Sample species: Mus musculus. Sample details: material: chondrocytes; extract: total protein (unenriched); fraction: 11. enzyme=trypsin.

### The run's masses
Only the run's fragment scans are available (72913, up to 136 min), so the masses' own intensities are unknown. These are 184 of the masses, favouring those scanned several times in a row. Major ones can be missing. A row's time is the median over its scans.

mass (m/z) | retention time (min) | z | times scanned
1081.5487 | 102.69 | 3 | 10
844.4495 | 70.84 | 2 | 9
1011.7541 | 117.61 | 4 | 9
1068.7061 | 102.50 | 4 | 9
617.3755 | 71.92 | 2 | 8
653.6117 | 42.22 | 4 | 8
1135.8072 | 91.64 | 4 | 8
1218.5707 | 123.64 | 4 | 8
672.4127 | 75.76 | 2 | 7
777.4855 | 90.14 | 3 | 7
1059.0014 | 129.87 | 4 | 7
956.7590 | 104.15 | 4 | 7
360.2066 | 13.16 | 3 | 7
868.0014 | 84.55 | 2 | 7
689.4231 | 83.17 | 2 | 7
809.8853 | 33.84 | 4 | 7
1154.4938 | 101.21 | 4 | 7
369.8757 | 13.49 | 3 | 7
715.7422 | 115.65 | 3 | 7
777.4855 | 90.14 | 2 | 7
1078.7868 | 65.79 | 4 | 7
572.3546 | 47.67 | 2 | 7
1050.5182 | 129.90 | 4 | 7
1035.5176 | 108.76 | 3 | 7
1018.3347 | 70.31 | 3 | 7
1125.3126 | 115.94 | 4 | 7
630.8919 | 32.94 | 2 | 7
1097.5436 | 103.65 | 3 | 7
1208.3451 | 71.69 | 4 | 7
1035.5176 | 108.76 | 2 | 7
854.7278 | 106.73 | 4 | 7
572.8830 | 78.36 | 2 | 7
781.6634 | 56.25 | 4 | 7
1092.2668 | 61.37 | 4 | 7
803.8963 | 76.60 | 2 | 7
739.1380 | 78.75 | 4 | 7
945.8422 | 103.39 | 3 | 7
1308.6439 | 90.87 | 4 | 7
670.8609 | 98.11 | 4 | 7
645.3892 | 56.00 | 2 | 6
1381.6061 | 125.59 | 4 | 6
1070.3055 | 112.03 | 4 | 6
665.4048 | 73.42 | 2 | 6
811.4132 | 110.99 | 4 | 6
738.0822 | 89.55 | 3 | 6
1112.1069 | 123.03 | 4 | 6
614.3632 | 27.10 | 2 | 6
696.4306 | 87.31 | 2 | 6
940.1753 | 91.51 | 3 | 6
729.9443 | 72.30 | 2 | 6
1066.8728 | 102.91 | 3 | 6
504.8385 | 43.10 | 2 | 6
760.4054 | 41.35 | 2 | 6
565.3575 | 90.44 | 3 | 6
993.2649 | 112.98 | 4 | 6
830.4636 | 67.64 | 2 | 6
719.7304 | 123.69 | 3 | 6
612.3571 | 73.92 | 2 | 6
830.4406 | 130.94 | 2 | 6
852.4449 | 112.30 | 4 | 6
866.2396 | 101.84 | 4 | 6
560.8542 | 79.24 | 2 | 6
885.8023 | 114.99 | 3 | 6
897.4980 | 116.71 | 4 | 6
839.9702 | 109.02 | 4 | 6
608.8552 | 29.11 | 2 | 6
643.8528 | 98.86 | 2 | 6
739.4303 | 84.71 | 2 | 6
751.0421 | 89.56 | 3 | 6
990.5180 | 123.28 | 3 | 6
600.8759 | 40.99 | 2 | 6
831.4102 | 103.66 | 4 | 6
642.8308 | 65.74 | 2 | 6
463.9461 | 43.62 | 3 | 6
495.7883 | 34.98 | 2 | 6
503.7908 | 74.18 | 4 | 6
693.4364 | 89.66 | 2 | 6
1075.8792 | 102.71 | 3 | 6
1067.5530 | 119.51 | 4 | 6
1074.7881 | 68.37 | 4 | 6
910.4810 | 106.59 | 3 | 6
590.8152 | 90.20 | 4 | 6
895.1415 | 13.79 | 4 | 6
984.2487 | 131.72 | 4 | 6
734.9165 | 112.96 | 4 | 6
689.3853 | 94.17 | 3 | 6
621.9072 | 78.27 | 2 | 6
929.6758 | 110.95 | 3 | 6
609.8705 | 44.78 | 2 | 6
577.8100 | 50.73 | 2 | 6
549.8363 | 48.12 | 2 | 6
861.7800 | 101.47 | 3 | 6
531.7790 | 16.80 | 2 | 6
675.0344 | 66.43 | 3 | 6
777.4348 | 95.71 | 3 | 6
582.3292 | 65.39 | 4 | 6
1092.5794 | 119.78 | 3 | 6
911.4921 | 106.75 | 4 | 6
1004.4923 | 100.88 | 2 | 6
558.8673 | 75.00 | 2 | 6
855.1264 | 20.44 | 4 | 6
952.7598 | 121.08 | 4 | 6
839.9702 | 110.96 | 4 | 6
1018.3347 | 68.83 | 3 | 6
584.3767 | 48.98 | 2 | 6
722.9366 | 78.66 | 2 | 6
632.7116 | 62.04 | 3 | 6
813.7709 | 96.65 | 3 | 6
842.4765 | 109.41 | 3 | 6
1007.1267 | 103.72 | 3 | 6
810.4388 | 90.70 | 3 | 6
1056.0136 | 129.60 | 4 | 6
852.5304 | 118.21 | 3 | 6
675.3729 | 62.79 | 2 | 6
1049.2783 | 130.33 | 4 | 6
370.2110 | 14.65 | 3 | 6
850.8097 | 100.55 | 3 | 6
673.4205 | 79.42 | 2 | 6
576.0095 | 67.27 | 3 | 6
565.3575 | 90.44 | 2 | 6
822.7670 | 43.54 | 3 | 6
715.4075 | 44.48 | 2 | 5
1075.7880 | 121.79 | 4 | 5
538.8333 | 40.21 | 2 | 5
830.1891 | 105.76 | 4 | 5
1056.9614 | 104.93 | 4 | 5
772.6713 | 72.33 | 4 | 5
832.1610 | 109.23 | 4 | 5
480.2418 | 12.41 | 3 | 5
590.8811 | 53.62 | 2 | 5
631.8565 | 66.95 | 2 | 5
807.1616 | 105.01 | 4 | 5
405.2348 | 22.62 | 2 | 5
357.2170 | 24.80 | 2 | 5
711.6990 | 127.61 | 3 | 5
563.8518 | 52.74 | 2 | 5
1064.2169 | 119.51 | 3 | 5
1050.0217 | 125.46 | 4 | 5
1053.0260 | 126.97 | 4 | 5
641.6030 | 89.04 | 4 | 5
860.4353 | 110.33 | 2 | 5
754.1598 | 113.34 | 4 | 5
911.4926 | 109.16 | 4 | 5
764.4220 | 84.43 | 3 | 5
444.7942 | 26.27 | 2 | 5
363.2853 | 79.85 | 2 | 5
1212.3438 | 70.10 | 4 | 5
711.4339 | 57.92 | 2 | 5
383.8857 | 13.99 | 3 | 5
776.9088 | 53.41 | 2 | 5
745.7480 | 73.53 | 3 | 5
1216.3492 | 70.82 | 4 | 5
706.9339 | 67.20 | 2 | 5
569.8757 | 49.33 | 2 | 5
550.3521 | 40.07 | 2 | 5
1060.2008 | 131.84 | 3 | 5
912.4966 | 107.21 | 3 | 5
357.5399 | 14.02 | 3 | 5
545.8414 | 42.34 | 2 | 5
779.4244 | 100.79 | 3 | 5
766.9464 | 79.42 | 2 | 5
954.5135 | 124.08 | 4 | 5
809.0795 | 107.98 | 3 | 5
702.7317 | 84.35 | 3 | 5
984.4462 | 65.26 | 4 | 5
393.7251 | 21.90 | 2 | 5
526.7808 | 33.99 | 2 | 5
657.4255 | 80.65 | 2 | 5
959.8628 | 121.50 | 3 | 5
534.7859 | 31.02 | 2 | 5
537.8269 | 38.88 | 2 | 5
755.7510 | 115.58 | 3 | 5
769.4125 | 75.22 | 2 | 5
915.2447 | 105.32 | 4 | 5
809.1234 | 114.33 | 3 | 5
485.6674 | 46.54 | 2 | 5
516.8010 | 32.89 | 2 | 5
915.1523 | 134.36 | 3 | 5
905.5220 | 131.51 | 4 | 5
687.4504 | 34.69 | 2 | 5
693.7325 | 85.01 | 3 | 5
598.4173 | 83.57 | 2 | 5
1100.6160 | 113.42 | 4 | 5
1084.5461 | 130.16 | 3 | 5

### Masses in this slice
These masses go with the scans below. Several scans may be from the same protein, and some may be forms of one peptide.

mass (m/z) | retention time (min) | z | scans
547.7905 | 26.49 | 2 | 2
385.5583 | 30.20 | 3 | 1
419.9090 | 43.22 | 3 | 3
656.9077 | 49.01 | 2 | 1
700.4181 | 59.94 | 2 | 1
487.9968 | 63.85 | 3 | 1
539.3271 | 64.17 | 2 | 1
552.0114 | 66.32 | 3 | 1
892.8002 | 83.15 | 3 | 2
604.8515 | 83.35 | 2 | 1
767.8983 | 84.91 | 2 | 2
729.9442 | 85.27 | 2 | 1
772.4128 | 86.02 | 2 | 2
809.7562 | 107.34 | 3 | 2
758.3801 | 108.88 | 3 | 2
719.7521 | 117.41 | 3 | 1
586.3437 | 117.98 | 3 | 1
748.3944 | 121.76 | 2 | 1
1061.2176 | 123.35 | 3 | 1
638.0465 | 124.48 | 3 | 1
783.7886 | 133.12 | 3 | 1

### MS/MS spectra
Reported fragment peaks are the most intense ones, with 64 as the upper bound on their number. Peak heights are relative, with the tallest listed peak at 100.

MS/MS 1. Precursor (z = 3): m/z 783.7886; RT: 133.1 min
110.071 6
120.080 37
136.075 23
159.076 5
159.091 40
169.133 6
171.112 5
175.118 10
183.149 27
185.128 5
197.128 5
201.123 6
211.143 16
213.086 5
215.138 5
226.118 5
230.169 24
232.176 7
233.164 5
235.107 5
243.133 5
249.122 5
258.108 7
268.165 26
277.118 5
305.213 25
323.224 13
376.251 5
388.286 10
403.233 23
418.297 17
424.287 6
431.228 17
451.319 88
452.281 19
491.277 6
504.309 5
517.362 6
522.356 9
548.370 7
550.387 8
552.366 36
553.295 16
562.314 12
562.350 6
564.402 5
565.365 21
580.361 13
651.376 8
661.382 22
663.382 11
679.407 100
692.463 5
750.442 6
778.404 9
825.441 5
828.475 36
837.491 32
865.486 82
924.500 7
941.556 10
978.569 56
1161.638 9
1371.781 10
Ion assignments: y1 (451.319), y2 (552.366), y4 (828.475), y5 (941.556), y7 (1161.638), y9 (1371.781), b1 (452.281), b2 (565.365), b3 (679.407), b4 (865.486), b5 (978.569), a1 (424.287), a4 (837.491), int LG (171.112), int IP-28 (183.149), int IP (211.143), int FE-28 (249.122), int PLG (268.165), int FE (277.118), int PLGY (431.228), Imm-F (120.080), Imm-Y (136.075), Imm-W (159.091), intact tag (305.213)
Call: [TMTpro]-FLNWIPLGYIFETK[TMTpro] (0.99)

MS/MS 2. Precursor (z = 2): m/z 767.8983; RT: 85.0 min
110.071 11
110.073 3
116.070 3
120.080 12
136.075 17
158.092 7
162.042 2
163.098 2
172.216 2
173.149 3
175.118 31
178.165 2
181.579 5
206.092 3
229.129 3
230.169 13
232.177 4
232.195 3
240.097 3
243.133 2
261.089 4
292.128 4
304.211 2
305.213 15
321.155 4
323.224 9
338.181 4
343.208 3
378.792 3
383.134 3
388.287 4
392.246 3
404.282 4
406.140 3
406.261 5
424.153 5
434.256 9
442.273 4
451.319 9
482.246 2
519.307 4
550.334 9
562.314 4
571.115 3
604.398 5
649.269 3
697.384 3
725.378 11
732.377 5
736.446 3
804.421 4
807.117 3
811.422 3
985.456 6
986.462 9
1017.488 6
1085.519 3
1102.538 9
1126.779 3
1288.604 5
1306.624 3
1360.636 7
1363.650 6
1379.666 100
Ion assignments: y1 (175.118), y2 (338.181), y4 (550.334), b1 (434.256), b2 (562.314), b3 (725.378), b5 (985.456), y1-17 (158.092), y2-17 (321.155), a1 (406.261), a3 (697.384), int YME-18 (406.140), int YME (424.153), Imm-Y (136.075), intact tag (305.213)
Call: [TMTpro]-EQYMELVYR (0.98)

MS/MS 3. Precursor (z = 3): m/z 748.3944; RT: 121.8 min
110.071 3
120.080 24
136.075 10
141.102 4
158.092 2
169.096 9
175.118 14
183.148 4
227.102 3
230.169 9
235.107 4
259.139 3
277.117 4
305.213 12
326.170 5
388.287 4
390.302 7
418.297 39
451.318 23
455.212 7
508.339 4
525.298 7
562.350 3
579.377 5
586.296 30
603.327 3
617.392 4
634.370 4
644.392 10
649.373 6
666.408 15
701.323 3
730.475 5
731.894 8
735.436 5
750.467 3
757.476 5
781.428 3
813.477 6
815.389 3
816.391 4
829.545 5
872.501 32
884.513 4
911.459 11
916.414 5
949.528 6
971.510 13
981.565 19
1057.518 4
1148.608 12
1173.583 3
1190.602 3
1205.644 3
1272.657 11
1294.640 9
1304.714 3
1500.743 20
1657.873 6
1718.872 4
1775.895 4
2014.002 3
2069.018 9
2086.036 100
Ion assignments: y1 (175.118), y4 (586.296), y5 (701.323), y7 (911.459), y9 (1173.583), y10 (1272.657), y14 (1718.872), y15 (1775.895), b2 (525.298), b4 (735.436), b6 (971.510), b12 (1657.873), y1-17 (158.092), y2-17 (259.139), int PLD (326.170), Imm-F (120.080), Imm-Y (136.075), intact tag (305.213)
Call: [TMTpro]-YGPIVDVYVPLDFYTR plus a sodium ion in place of a proton (+21.982 Da), site not determined (0.90)

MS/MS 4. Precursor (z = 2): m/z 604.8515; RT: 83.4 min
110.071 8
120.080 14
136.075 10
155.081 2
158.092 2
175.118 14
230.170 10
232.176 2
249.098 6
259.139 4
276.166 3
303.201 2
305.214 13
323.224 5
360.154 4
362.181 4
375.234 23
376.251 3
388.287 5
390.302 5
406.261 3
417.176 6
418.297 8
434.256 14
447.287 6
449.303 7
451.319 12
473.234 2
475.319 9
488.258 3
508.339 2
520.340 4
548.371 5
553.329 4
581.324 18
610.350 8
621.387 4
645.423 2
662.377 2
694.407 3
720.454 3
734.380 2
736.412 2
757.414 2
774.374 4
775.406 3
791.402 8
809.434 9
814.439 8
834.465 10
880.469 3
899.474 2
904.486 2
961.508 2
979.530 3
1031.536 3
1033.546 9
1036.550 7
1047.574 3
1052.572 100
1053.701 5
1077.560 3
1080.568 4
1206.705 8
Ion assignments: y1 (175.118), y2 (276.166), y3 (375.234), y6 (734.380), y7 (791.402), b1 (418.297), b2 (475.319), b5 (834.465), y1-17 (158.092), y2-17 (259.139), y4-17 (473.234), y7-17 (774.374), a1 (390.302), int PFD (360.154), int GPFD (417.176), Imm-F (120.080), intact tag (305.214)
Call: [TMTpro]-LGPFDVTR (0.99)

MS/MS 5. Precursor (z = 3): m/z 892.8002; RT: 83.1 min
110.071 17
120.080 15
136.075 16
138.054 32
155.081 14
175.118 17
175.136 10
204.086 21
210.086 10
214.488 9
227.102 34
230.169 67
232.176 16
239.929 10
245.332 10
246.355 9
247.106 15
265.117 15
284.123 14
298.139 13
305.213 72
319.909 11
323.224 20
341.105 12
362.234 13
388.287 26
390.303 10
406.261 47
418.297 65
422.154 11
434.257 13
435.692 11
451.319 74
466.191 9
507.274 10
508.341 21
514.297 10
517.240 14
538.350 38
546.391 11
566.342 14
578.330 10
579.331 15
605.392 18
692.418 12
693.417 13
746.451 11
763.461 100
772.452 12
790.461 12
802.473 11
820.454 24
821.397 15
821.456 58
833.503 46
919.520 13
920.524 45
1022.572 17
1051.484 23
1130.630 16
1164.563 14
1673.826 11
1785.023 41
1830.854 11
Ion assignments: y1 (451.319), y2 (566.342), y5 (833.503), y8 (1130.630), b2 (507.274), b5 (821.397), b7 (1051.484), b8 (1164.563), intact tag (305.213)
Call: [TMTpro]-SDQEGTELPEGVPEAPGIDK[TMTpro] (0.90)

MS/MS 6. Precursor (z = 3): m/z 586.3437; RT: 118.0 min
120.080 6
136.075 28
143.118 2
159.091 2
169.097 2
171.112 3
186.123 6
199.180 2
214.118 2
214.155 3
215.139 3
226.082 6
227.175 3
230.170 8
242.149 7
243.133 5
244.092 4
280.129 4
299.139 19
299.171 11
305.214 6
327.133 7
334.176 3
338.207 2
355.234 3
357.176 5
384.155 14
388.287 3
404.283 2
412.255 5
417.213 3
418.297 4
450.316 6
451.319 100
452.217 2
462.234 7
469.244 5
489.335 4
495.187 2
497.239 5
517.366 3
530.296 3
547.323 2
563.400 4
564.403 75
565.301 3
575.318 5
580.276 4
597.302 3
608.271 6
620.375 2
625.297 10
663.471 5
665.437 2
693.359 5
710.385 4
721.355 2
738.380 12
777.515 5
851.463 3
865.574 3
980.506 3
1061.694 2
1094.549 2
Ion assignments: y1 (451.319), y2 (564.403), y3 (663.471), y4 (777.515), b2 (327.133), b3 (384.155), b4 (497.239), b5 (625.297), b6 (738.380), b7 (851.463), b8 (980.506), b9 (1094.549), b5-17 (608.271), b6-17 (721.355), a2 (299.139), a4 (469.244), a5 (597.302), a6 (710.385), int GL-28 (143.118), int GL (171.112), int NV-28 (186.123), int IL-28 (199.180), int NV (214.118), int LQ-28 (214.155), int LE-28 (215.139), int EN-18 (226.082), int IL (227.175), int LQ (242.149), int LE (243.133), int EN (244.092), int GLQ (299.171), int YGL (334.176), int LQI (355.234), int LEN (357.176), int GLQI (412.255), int YGLQ (462.234), Imm-Y (136.075), intact tag (305.214)
Call: YYGLQILENVIK[TMTpro] (0.99)

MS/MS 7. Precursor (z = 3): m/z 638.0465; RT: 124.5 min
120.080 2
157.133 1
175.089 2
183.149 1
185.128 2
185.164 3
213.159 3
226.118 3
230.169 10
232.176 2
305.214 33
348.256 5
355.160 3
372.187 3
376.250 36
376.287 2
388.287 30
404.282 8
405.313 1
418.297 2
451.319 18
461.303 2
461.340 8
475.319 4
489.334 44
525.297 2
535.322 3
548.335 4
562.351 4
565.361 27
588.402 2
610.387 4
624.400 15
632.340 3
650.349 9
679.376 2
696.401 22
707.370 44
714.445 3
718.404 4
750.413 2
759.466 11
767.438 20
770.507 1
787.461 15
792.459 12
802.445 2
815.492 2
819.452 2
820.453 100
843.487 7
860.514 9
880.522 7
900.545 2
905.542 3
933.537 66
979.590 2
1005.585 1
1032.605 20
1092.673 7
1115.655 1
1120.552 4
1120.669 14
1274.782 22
Ion assignments: y1 (451.319), y2 (565.361), y3 (696.401), y4 (767.438), y5 (880.522), y6 (979.590), y7 (1092.673), b1 (404.282), b2 (535.322), b3 (650.349), b4 (707.370), b5 (820.453), b6 (933.537), b7 (1032.605), y2-17 (548.335), y3-17 (679.376), y4-17 (750.413), b3-18 (632.340), b5-18 (802.445), a1 (376.287), a5 (792.459), a6 (905.542), int IA-28 (157.133), int IA (185.128), int LV-28 (185.164), int LV (213.159), intact tag (305.214)
Call: [TMTpro]-VMDGLLVIAMNK[TMTpro] (0.99)

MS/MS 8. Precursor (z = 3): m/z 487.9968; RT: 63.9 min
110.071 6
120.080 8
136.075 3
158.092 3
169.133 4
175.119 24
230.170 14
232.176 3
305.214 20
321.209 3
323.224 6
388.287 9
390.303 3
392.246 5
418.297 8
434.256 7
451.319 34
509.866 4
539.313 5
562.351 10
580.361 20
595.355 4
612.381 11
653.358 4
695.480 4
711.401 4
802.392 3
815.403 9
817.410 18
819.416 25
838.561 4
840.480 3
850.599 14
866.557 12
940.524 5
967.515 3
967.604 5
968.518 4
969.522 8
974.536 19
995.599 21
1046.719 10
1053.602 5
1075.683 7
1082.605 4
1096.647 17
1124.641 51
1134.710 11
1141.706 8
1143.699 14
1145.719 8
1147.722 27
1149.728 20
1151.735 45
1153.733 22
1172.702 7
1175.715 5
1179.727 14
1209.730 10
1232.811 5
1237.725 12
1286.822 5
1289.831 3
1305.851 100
Ion assignments: y1 (175.119), y5 (612.381), b1 (418.297), b2 (850.599), b4 (1046.719), y1-17 (158.092), y5-17 (595.355), a1 (390.303), intact tag (305.214)
Call: [TMTpro]-LK[TMTpro]PVLQR (0.65) / [TMTpro]-LK[TMTpro]PQVIR (0.20) / other (0.15)
More than one sequence is compatible with the scan.

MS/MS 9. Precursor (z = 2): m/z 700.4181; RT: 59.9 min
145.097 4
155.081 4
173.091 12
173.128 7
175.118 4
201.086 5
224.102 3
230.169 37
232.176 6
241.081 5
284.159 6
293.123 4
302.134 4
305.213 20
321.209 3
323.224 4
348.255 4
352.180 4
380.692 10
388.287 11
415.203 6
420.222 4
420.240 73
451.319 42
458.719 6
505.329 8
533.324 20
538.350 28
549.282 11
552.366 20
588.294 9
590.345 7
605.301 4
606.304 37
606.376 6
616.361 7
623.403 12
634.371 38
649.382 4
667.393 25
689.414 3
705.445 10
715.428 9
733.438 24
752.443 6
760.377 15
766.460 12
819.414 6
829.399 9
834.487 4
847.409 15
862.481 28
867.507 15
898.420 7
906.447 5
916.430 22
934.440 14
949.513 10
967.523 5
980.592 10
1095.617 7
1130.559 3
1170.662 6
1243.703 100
Ion assignments: y1 (451.319), y2 (538.350), y3 (667.393), y4 (766.460), y5 (867.507), y6 (980.592), b1 (420.240), b2 (533.324), b3 (634.371), b4 (733.438), b5 (862.481), b6 (949.513), y3-18 (649.382), b3-18 (616.361), b4-18 (715.428), a2 (505.329), a3 (606.376), a4 (705.445), a5 (834.487), intact tag (305.213)
Call: [TMTpro]-DITVESK[TMTpro] (0.99)
Probable second peptide in the scan: [TMTpro]-DEGPGSSITAEEATK[TMTpro]/3 at m/z 700.70, with b2 (549.282), y2 (552.366), b3 (606.304), y3 (623.403), y4 (752.443), b5 (760.377), b6 (847.409), b7 (934.440)

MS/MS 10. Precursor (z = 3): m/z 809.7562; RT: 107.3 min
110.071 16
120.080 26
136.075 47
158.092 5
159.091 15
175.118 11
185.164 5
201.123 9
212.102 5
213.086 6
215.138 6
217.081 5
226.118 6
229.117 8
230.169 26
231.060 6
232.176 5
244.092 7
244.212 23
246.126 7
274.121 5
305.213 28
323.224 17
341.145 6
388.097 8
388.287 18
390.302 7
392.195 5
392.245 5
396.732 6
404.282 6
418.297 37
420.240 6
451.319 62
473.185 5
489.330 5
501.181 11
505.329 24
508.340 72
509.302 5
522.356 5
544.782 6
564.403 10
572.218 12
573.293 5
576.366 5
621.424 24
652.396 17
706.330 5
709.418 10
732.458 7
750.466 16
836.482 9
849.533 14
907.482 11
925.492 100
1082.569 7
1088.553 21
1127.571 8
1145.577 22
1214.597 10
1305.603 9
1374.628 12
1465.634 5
Ion assignments: y1 (451.319), y2 (508.340), y3 (621.424), y4 (750.466), y5 (849.533), b1 (418.297), b2 (505.329), b3 (652.396), b4 (709.418), b6 (925.492), b7 (1088.553), b8 (1145.577), b9 (1305.603), b10 (1465.634), y4-18 (732.458), b6-18 (907.482), b8-18 (1127.571), a1 (390.302), int VE-28 (201.123), int TD (217.081), int VE (229.117), int C[Carbamidomethyl]I-28 (246.126), int C[Carbamidomethyl]I (274.121), Imm-F (120.080), Imm-Y (136.075), intact tag (305.213)
Call: [TMTpro]-ISFGTDYGC[Carbamidomethyl]C[Carbamidomethyl]IVELGK[TMTpro] (0.99)

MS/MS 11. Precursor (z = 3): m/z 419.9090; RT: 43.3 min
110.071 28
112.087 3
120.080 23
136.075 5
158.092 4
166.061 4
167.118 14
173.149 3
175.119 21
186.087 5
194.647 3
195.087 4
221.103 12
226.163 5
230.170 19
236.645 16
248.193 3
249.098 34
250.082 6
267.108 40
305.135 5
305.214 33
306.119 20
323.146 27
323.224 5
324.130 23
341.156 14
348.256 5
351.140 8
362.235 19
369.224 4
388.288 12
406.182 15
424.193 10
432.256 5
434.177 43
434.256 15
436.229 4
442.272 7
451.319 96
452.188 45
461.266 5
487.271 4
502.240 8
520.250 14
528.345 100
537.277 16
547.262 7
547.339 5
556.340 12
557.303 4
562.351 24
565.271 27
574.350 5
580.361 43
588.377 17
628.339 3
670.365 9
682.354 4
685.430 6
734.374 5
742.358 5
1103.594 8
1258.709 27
Ion assignments: y1 (451.319), y1^2 (226.163), y2 (580.361), b2 (267.108), b3 (324.130), b4 (452.188), b5 (565.271), y2-18 (562.351), b2-18 (249.098), b3-18 (306.119), b4-18 (434.177), b5-18 (547.262), a4 (424.193), a5 (537.277), int GQ-28 (158.092), int GQ (186.087), int HG (195.087), int HGQ (323.146), int HGQL (436.229), Imm-H (110.071), intact tag (305.214)
Call: EHGQLLEK[TMTpro] (0.99)

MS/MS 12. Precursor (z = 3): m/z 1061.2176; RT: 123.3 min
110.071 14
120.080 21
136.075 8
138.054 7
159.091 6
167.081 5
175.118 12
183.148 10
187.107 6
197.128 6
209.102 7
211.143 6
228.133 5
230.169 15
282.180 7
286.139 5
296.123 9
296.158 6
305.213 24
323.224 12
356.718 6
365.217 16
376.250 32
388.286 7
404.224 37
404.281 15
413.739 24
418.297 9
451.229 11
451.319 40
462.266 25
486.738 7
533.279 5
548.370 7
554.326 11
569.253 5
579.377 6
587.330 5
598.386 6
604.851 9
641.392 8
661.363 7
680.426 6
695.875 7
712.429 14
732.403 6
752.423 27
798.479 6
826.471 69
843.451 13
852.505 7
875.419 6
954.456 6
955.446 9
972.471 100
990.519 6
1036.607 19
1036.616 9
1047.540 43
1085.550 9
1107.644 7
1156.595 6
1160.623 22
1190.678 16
Ion assignments: y1 (175.118), y4 (404.224), y9 (875.419), y10 (972.471), y10^2 (486.738), y11 (1085.550), y12 (1156.595), b1 (376.250), b4 (641.392), b5 (712.429), b6 (826.471), b8 (1036.607), b9 (1107.644), y10-18 (954.456), y10-17 (955.446), b10-18 (1190.678), a6 (798.479), int PLA (282.180), int PTS (286.139), int PPT (296.158), int PPAAN (451.229), int PPTSAD (569.253), intact tag (305.213)
Call: [TMTpro]-APPAANPLATMSVELEEALPPTSADGTAR (0.90)

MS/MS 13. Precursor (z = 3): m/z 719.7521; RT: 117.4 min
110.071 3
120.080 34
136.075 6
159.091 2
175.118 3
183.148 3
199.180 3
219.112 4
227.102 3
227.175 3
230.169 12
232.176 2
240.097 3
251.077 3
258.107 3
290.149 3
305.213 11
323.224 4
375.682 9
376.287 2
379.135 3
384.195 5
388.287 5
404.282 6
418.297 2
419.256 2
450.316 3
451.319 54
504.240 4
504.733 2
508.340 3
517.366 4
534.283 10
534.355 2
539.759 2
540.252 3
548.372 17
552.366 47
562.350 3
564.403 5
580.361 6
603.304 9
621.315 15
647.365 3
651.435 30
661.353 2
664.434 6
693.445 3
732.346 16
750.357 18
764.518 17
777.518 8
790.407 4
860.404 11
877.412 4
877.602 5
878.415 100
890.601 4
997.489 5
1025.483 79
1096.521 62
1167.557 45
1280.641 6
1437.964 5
Ion assignments: y1 (451.319), y2 (552.366), y3 (651.435), y4 (764.518), y5 (877.602), b1 (419.256), b2 (534.283), b3 (621.315), b4 (750.357), b5 (878.415), b6 (1025.483), b7 (1096.521), b8 (1167.557), b9 (1280.641), y2-18 (534.355), b3-18 (603.304), b4-18 (732.346), b5-18 (860.404), a6 (997.489), int LL-28 (199.180), int FA (219.112), int LL (227.175), int EQ-18 (240.097), int EQ (258.107), int FAA (290.149), Imm-F (120.080), intact tag (305.213)
Call: [TMTpro]-NDSEQFAALLLVTK[TMTpro] (0.99)

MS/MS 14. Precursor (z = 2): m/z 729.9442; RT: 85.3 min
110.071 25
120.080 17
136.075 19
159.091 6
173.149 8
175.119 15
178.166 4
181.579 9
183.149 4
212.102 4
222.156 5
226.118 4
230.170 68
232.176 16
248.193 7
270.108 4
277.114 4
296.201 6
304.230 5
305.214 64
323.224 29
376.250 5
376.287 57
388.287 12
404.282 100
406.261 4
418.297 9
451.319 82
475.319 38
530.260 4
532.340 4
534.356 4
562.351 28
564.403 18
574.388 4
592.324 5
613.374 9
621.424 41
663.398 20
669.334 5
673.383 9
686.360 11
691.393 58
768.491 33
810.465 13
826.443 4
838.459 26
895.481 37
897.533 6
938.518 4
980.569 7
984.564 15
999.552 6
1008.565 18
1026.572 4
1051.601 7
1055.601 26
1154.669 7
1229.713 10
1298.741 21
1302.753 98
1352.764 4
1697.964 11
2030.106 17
Ion assignments: y1 (451.319), y2 (564.403), y3 (621.424), y4 (768.491), y5 (897.533), y6 (984.564), y7 (1055.601), b1 (404.282), b2 (475.319), b3 (562.351), b4 (691.393), b5 (838.459), b6 (895.481), b7 (1008.565), b4-18 (673.383), a1 (376.287), a3 (534.356), a4 (663.398), a5 (810.465), a7 (980.569), Imm-F (120.080), intact tag (305.214)
Call: [TMTpro]-VASEFGLK[TMTpro] (0.99)

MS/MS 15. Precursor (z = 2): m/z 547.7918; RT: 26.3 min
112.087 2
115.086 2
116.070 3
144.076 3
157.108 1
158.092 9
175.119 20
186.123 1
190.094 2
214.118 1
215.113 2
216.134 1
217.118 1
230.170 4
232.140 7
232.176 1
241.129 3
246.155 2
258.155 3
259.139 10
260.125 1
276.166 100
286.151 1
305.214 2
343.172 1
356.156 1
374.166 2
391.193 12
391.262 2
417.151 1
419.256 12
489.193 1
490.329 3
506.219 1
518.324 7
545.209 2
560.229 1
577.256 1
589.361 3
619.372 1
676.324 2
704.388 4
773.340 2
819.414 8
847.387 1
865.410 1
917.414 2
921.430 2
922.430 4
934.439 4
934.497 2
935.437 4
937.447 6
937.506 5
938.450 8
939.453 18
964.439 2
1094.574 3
Ion assignments: y1 (175.119), y2 (276.166), y3 (391.193), y4 (506.219), y5 (577.256), y6 (676.324), b1 (419.256), b2 (518.324), b3 (589.361), b4 (704.388), b5 (819.414), y1-18 (157.108), y1-17 (158.092), y2-18 (258.155), y2-17 (259.139), y3-17 (374.166), y4-17 (489.193), y5-17 (560.229), a1 (391.262), a2 (490.329), prec (1094.574), Imm-R-17 (112.087), intact tag (305.214)
Call: [TMTpro]-NVADDTR (0.99)

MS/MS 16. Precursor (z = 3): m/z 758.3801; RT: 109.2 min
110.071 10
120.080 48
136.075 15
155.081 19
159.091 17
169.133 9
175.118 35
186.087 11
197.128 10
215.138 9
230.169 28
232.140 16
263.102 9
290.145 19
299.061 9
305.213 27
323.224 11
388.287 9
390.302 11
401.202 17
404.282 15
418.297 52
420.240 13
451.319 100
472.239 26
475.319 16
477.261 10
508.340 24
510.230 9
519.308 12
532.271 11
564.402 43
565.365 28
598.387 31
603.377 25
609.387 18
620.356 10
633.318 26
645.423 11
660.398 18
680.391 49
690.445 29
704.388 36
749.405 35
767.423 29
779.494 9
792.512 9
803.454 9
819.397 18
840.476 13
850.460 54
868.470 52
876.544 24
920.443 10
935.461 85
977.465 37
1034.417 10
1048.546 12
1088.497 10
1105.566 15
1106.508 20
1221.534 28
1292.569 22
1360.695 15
Ion assignments: y1 (175.118), y2 (290.145), y4 (532.271), y5 (633.318), y6 (819.397), y7 (920.443), y8 (977.465), y9 (1106.508), y10 (1221.534), y11 (1292.569), b1 (418.297), b2 (565.365), b3 (680.391), b4 (767.423), b5 (868.470), y9-18 (1088.497), b4-18 (749.405), b5-18 (850.460), a1 (390.302), a5 (840.476), int TI-18 (197.128), int TI (215.138), int FD (263.102), int TIAD (401.202), Imm-F (120.080), Imm-W (159.091), intact tag (305.213)
Call: [TMTpro]-LFDSTIADEGTWTLEDR (0.99)

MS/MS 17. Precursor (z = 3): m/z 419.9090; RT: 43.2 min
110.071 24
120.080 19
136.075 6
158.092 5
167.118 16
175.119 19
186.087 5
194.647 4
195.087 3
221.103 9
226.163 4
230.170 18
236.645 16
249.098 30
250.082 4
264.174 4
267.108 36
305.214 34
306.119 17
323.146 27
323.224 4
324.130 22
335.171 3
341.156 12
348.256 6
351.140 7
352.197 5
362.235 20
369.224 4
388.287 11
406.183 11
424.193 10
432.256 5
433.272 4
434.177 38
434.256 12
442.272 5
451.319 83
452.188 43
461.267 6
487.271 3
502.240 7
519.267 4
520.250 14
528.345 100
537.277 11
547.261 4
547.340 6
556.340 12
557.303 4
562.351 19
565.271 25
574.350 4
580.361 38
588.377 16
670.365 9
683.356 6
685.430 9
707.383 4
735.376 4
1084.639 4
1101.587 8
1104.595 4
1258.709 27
Same precursor as scan 11 and at about the same time. Recurring here: scan 11's b2, b3, b4, b5, y1, y1^2 and y2.
Ion assignments: y1 (451.319), y1^2 (226.163), y2 (580.361), b2 (267.108), b3 (324.130), b4 (452.188), b5 (565.271), y2-18 (562.351), b2-18 (249.098), b3-18 (306.119), b4-18 (434.177), b5-18 (547.261), a4 (424.193), a5 (537.277), int GQ-28 (158.092), int GQ (186.087), int HG (195.087), int HGQ (323.146), Imm-H (110.071), intact tag (305.214)
Call: EHGQLLEK[TMTpro] (0.99)

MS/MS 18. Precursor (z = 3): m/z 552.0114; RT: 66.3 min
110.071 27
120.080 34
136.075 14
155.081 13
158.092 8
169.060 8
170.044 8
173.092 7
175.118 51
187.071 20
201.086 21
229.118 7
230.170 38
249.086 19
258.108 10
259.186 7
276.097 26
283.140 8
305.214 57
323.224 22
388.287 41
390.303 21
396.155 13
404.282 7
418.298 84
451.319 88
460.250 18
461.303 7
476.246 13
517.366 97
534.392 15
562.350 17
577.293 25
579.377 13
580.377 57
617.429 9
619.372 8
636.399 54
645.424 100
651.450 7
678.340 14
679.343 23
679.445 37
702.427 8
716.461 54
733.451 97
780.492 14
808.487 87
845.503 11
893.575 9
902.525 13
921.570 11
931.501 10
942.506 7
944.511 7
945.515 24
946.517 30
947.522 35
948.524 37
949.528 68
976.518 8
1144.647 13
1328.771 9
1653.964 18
Ion assignments: no assignments
Call: no confident match

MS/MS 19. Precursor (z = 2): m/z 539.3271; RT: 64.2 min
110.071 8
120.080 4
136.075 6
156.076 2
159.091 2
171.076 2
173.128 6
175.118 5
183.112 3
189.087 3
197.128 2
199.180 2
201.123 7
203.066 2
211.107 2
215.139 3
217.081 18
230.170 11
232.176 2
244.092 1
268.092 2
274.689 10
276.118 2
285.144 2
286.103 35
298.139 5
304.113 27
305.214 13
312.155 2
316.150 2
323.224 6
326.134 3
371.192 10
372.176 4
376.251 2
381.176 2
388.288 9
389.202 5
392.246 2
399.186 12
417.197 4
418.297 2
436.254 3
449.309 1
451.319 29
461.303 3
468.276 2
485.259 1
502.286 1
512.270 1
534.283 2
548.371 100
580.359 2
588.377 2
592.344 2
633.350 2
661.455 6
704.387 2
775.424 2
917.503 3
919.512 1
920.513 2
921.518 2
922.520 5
Ion assignments: y1 (451.319), y2 (548.371), y3 (661.455), b2 (217.081), b3 (304.113), b4 (417.197), b3-18 (286.103), b4-18 (399.186), b5-18 (512.270), a2 (189.087), a3 (276.118), a4 (389.202), int SL-28 (173.128), int SL-18 (183.112), int SL (201.123), int DS (203.066), int DSL-18 (298.139), int DSL (316.150), intact tag (305.214)
Call: TDSLLPK[TMTpro] (0.95)

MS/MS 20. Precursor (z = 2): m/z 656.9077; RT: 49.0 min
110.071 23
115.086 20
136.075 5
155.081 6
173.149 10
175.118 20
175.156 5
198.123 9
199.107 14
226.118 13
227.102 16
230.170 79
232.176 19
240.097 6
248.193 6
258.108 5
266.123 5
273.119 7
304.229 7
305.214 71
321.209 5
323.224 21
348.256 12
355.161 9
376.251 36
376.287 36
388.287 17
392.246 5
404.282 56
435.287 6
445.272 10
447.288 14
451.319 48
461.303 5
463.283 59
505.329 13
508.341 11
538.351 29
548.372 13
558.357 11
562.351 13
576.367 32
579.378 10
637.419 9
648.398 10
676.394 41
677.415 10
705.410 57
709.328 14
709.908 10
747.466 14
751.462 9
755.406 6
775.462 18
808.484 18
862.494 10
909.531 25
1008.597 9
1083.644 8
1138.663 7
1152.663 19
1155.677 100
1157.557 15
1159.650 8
Ion assignments: y1 (451.319), y2 (538.351), y3 (637.419), y4 (751.462), y5 (808.484), y6 (909.531), b1 (404.282), b2 (505.329), b3 (562.351), b4 (676.394), b5 (775.462), b6 (862.494), a1 (376.287), a5 (747.466), prec-17^2 (648.398), int TGN (273.119), intact tag (305.214)
Call: [TMTpro]-VTGNVSK[TMTpro] (0.99)

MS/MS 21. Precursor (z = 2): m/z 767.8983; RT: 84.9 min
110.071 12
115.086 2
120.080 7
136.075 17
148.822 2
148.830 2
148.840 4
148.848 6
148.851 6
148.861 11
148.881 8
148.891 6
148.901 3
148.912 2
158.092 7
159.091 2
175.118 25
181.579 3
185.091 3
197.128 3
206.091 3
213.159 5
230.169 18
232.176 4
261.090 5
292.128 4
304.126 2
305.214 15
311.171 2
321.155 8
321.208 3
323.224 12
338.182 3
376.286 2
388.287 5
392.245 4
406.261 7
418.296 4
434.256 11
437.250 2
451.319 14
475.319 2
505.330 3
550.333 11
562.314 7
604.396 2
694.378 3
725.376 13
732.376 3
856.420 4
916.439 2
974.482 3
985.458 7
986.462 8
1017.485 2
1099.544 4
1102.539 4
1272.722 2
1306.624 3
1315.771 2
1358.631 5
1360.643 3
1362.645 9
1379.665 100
The same precursor as scan 2 and at about the same time. The peaks in common include that scan's b1, b2, b3, b5, y1, y2 and y4.
Ion assignments: y1 (175.118), y2 (338.182), y3 (437.250), y4 (550.333), b1 (434.256), b2 (562.314), b3 (725.376), b4 (856.420), b5 (985.458), y1-17 (158.092), y2-17 (321.155), a1 (406.261), Imm-Y (136.075), intact tag (305.214), b5+i (986.462)
Call: [TMTpro]-EQYMELVYR (0.99)

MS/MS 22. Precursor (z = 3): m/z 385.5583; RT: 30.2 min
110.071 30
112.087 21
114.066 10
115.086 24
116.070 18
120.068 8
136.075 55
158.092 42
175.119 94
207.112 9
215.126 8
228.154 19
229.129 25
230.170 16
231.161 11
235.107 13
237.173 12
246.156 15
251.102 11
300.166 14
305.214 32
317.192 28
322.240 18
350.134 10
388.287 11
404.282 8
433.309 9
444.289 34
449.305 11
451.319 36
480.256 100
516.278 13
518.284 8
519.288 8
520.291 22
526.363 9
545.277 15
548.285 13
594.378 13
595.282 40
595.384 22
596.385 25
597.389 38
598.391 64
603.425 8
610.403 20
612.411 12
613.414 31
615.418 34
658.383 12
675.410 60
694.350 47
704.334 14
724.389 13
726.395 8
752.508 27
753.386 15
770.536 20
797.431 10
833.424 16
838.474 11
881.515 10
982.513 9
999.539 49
Ion assignments: y1 (175.119), y2 (246.156), y3 (317.192), y4 (480.256), y5 (595.282), y6 (694.350), b1^2 (231.161), b3 (675.410), b4 (838.474), y1-17 (158.092), y2-17 (229.129), y3-17 (300.166), b3-17 (658.383), int DYA (350.134), Imm-R-17 (112.087), Imm-Y (136.075), intact tag (305.214)
Call: [TMTpro]-RVDYAAR (0.99)

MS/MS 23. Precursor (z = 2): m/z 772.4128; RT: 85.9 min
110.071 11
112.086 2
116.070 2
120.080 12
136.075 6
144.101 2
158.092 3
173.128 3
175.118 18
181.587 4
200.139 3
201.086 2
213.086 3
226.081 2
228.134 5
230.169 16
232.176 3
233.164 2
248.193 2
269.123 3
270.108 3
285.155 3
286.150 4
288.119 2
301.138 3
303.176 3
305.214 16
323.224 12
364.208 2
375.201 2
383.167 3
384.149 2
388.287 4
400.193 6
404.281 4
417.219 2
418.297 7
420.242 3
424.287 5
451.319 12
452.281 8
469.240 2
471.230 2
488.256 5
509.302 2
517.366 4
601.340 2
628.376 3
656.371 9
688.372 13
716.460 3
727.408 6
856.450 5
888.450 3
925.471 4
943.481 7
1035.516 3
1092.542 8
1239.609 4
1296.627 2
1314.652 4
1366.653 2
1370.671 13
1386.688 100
Ion assignments: y1 (175.118), y2 (303.176), y3 (417.219), y4 (488.256), y5 (601.340), y6 (688.372), y8 (888.450), y9 (1035.516), y10 (1092.542), b1 (452.281), b2 (509.302), b3 (656.371), b4 (727.408), b5 (856.450), b6 (943.481), y1-17 (158.092), y2-17 (286.150), y3-17 (400.193), y4-17 (471.230), b6-18 (925.471), a1 (424.287), a3 (628.376), int AES-18 (270.108), int AES (288.119), Imm-R-17 (112.086), Imm-F (120.080), intact tag (305.214)
Call: [TMTpro]-FGFAESIANQR (0.99)

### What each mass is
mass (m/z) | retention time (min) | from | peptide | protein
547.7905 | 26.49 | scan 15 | [TMTpro]-NVADDTR | Srsf10
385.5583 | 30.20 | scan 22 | [TMTpro]-RVDYAAR | Polr1a
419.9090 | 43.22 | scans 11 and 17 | EHGQLLEK[TMTpro] | Xpo1
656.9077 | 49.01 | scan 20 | [TMTpro]-VTGNVSK[TMTpro] | Rfc1
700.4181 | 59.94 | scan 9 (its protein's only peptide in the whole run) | [TMTpro]-DITVESK[TMTpro] | Tsnax (rests on one peptide)
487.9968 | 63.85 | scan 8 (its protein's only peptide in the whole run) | [TMTpro]-LK[TMTpro]PVLQR (uncertain) | Retreg3 (or a close relative), if the peptide is right (rests on one peptide)
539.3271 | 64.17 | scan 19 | TDSLLPK[TMTpro] | Mrpl1
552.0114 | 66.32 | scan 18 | unknown | -
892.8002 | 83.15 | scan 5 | [TMTpro]-SDQEGTELPEGVPEAPGIDK[TMTpro] | Polr1a
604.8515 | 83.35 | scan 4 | [TMTpro]-LGPFDVTR | Rfc1
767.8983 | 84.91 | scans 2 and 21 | [TMTpro]-EQYMELVYR | Polr1a
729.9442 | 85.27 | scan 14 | [TMTpro]-VASEFGLK[TMTpro] | Cth
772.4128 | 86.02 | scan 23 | [TMTpro]-FGFAESIANQR | Exosc9
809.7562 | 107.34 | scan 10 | [TMTpro]-ISFGTDYGC[Carbamidomethyl]C[Carbamidomethyl]IVELGK[TMTpro] | Exosc9
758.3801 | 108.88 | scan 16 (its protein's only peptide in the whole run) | [TMTpro]-LFDSTIADEGTWTLEDR | Nudcd2 (rests on one peptide)
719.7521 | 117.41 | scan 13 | [TMTpro]-NDSEQFAALLLVTK[TMTpro] | Ncdn
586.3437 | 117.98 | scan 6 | YYGLQILENVIK[TMTpro] | Xpo1
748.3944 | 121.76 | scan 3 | [TMTpro]-YGPIVDVYVPLDFYTR, carrying a sodium ion in place of a proton (+21.982 Da) at an undetermined site | Srsf10
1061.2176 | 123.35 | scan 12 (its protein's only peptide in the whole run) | [TMTpro]-APPAANPLATMSVELEEALPPTSADGTAR | H1f10 (rests on one peptide)
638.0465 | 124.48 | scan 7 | [TMTpro]-VMDGLLVIAMNK[TMTpro] | Exosc9
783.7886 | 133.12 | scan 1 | [TMTpro]-FLNWIPLGYIFETK[TMTpro] | Xpo1

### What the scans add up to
- Scans 1, 6, 11 and 17: 3 peptides of Exportin-1 (Xpo1, Q6P5F9). These scans cover residues 77-88, 232-245 and 332-339 of its 1071 residues.
- Scans 2, 5, 21 and 22: 3 peptides of DNA-directed RNA polymerase I subunit RPA1 (Polr1a, O35134). These scans cover residues 235-254, 443-449 and 658-666 of its 1717 residues.
- Scans 3 and 15: 2 peptides of Serine/arginine-rich splicing factor 10 (Srsf10, Q9R0U0). These scans cover residues 16-22 and 33-48 of its 262 residues.
- Scans 4 and 20: 2 peptides of Replication factor C subunit 1 (Rfc1, P35601). These scans cover residues 434-440 and 830-837 of its 1131 residues.
- Scans 7, 10 and 23: 3 peptides of Exosome complex component RRP45 (Exosc9, Q9JHI7). These scans cover residues 37-52, 216-227 and 282-292 of its 438 residues.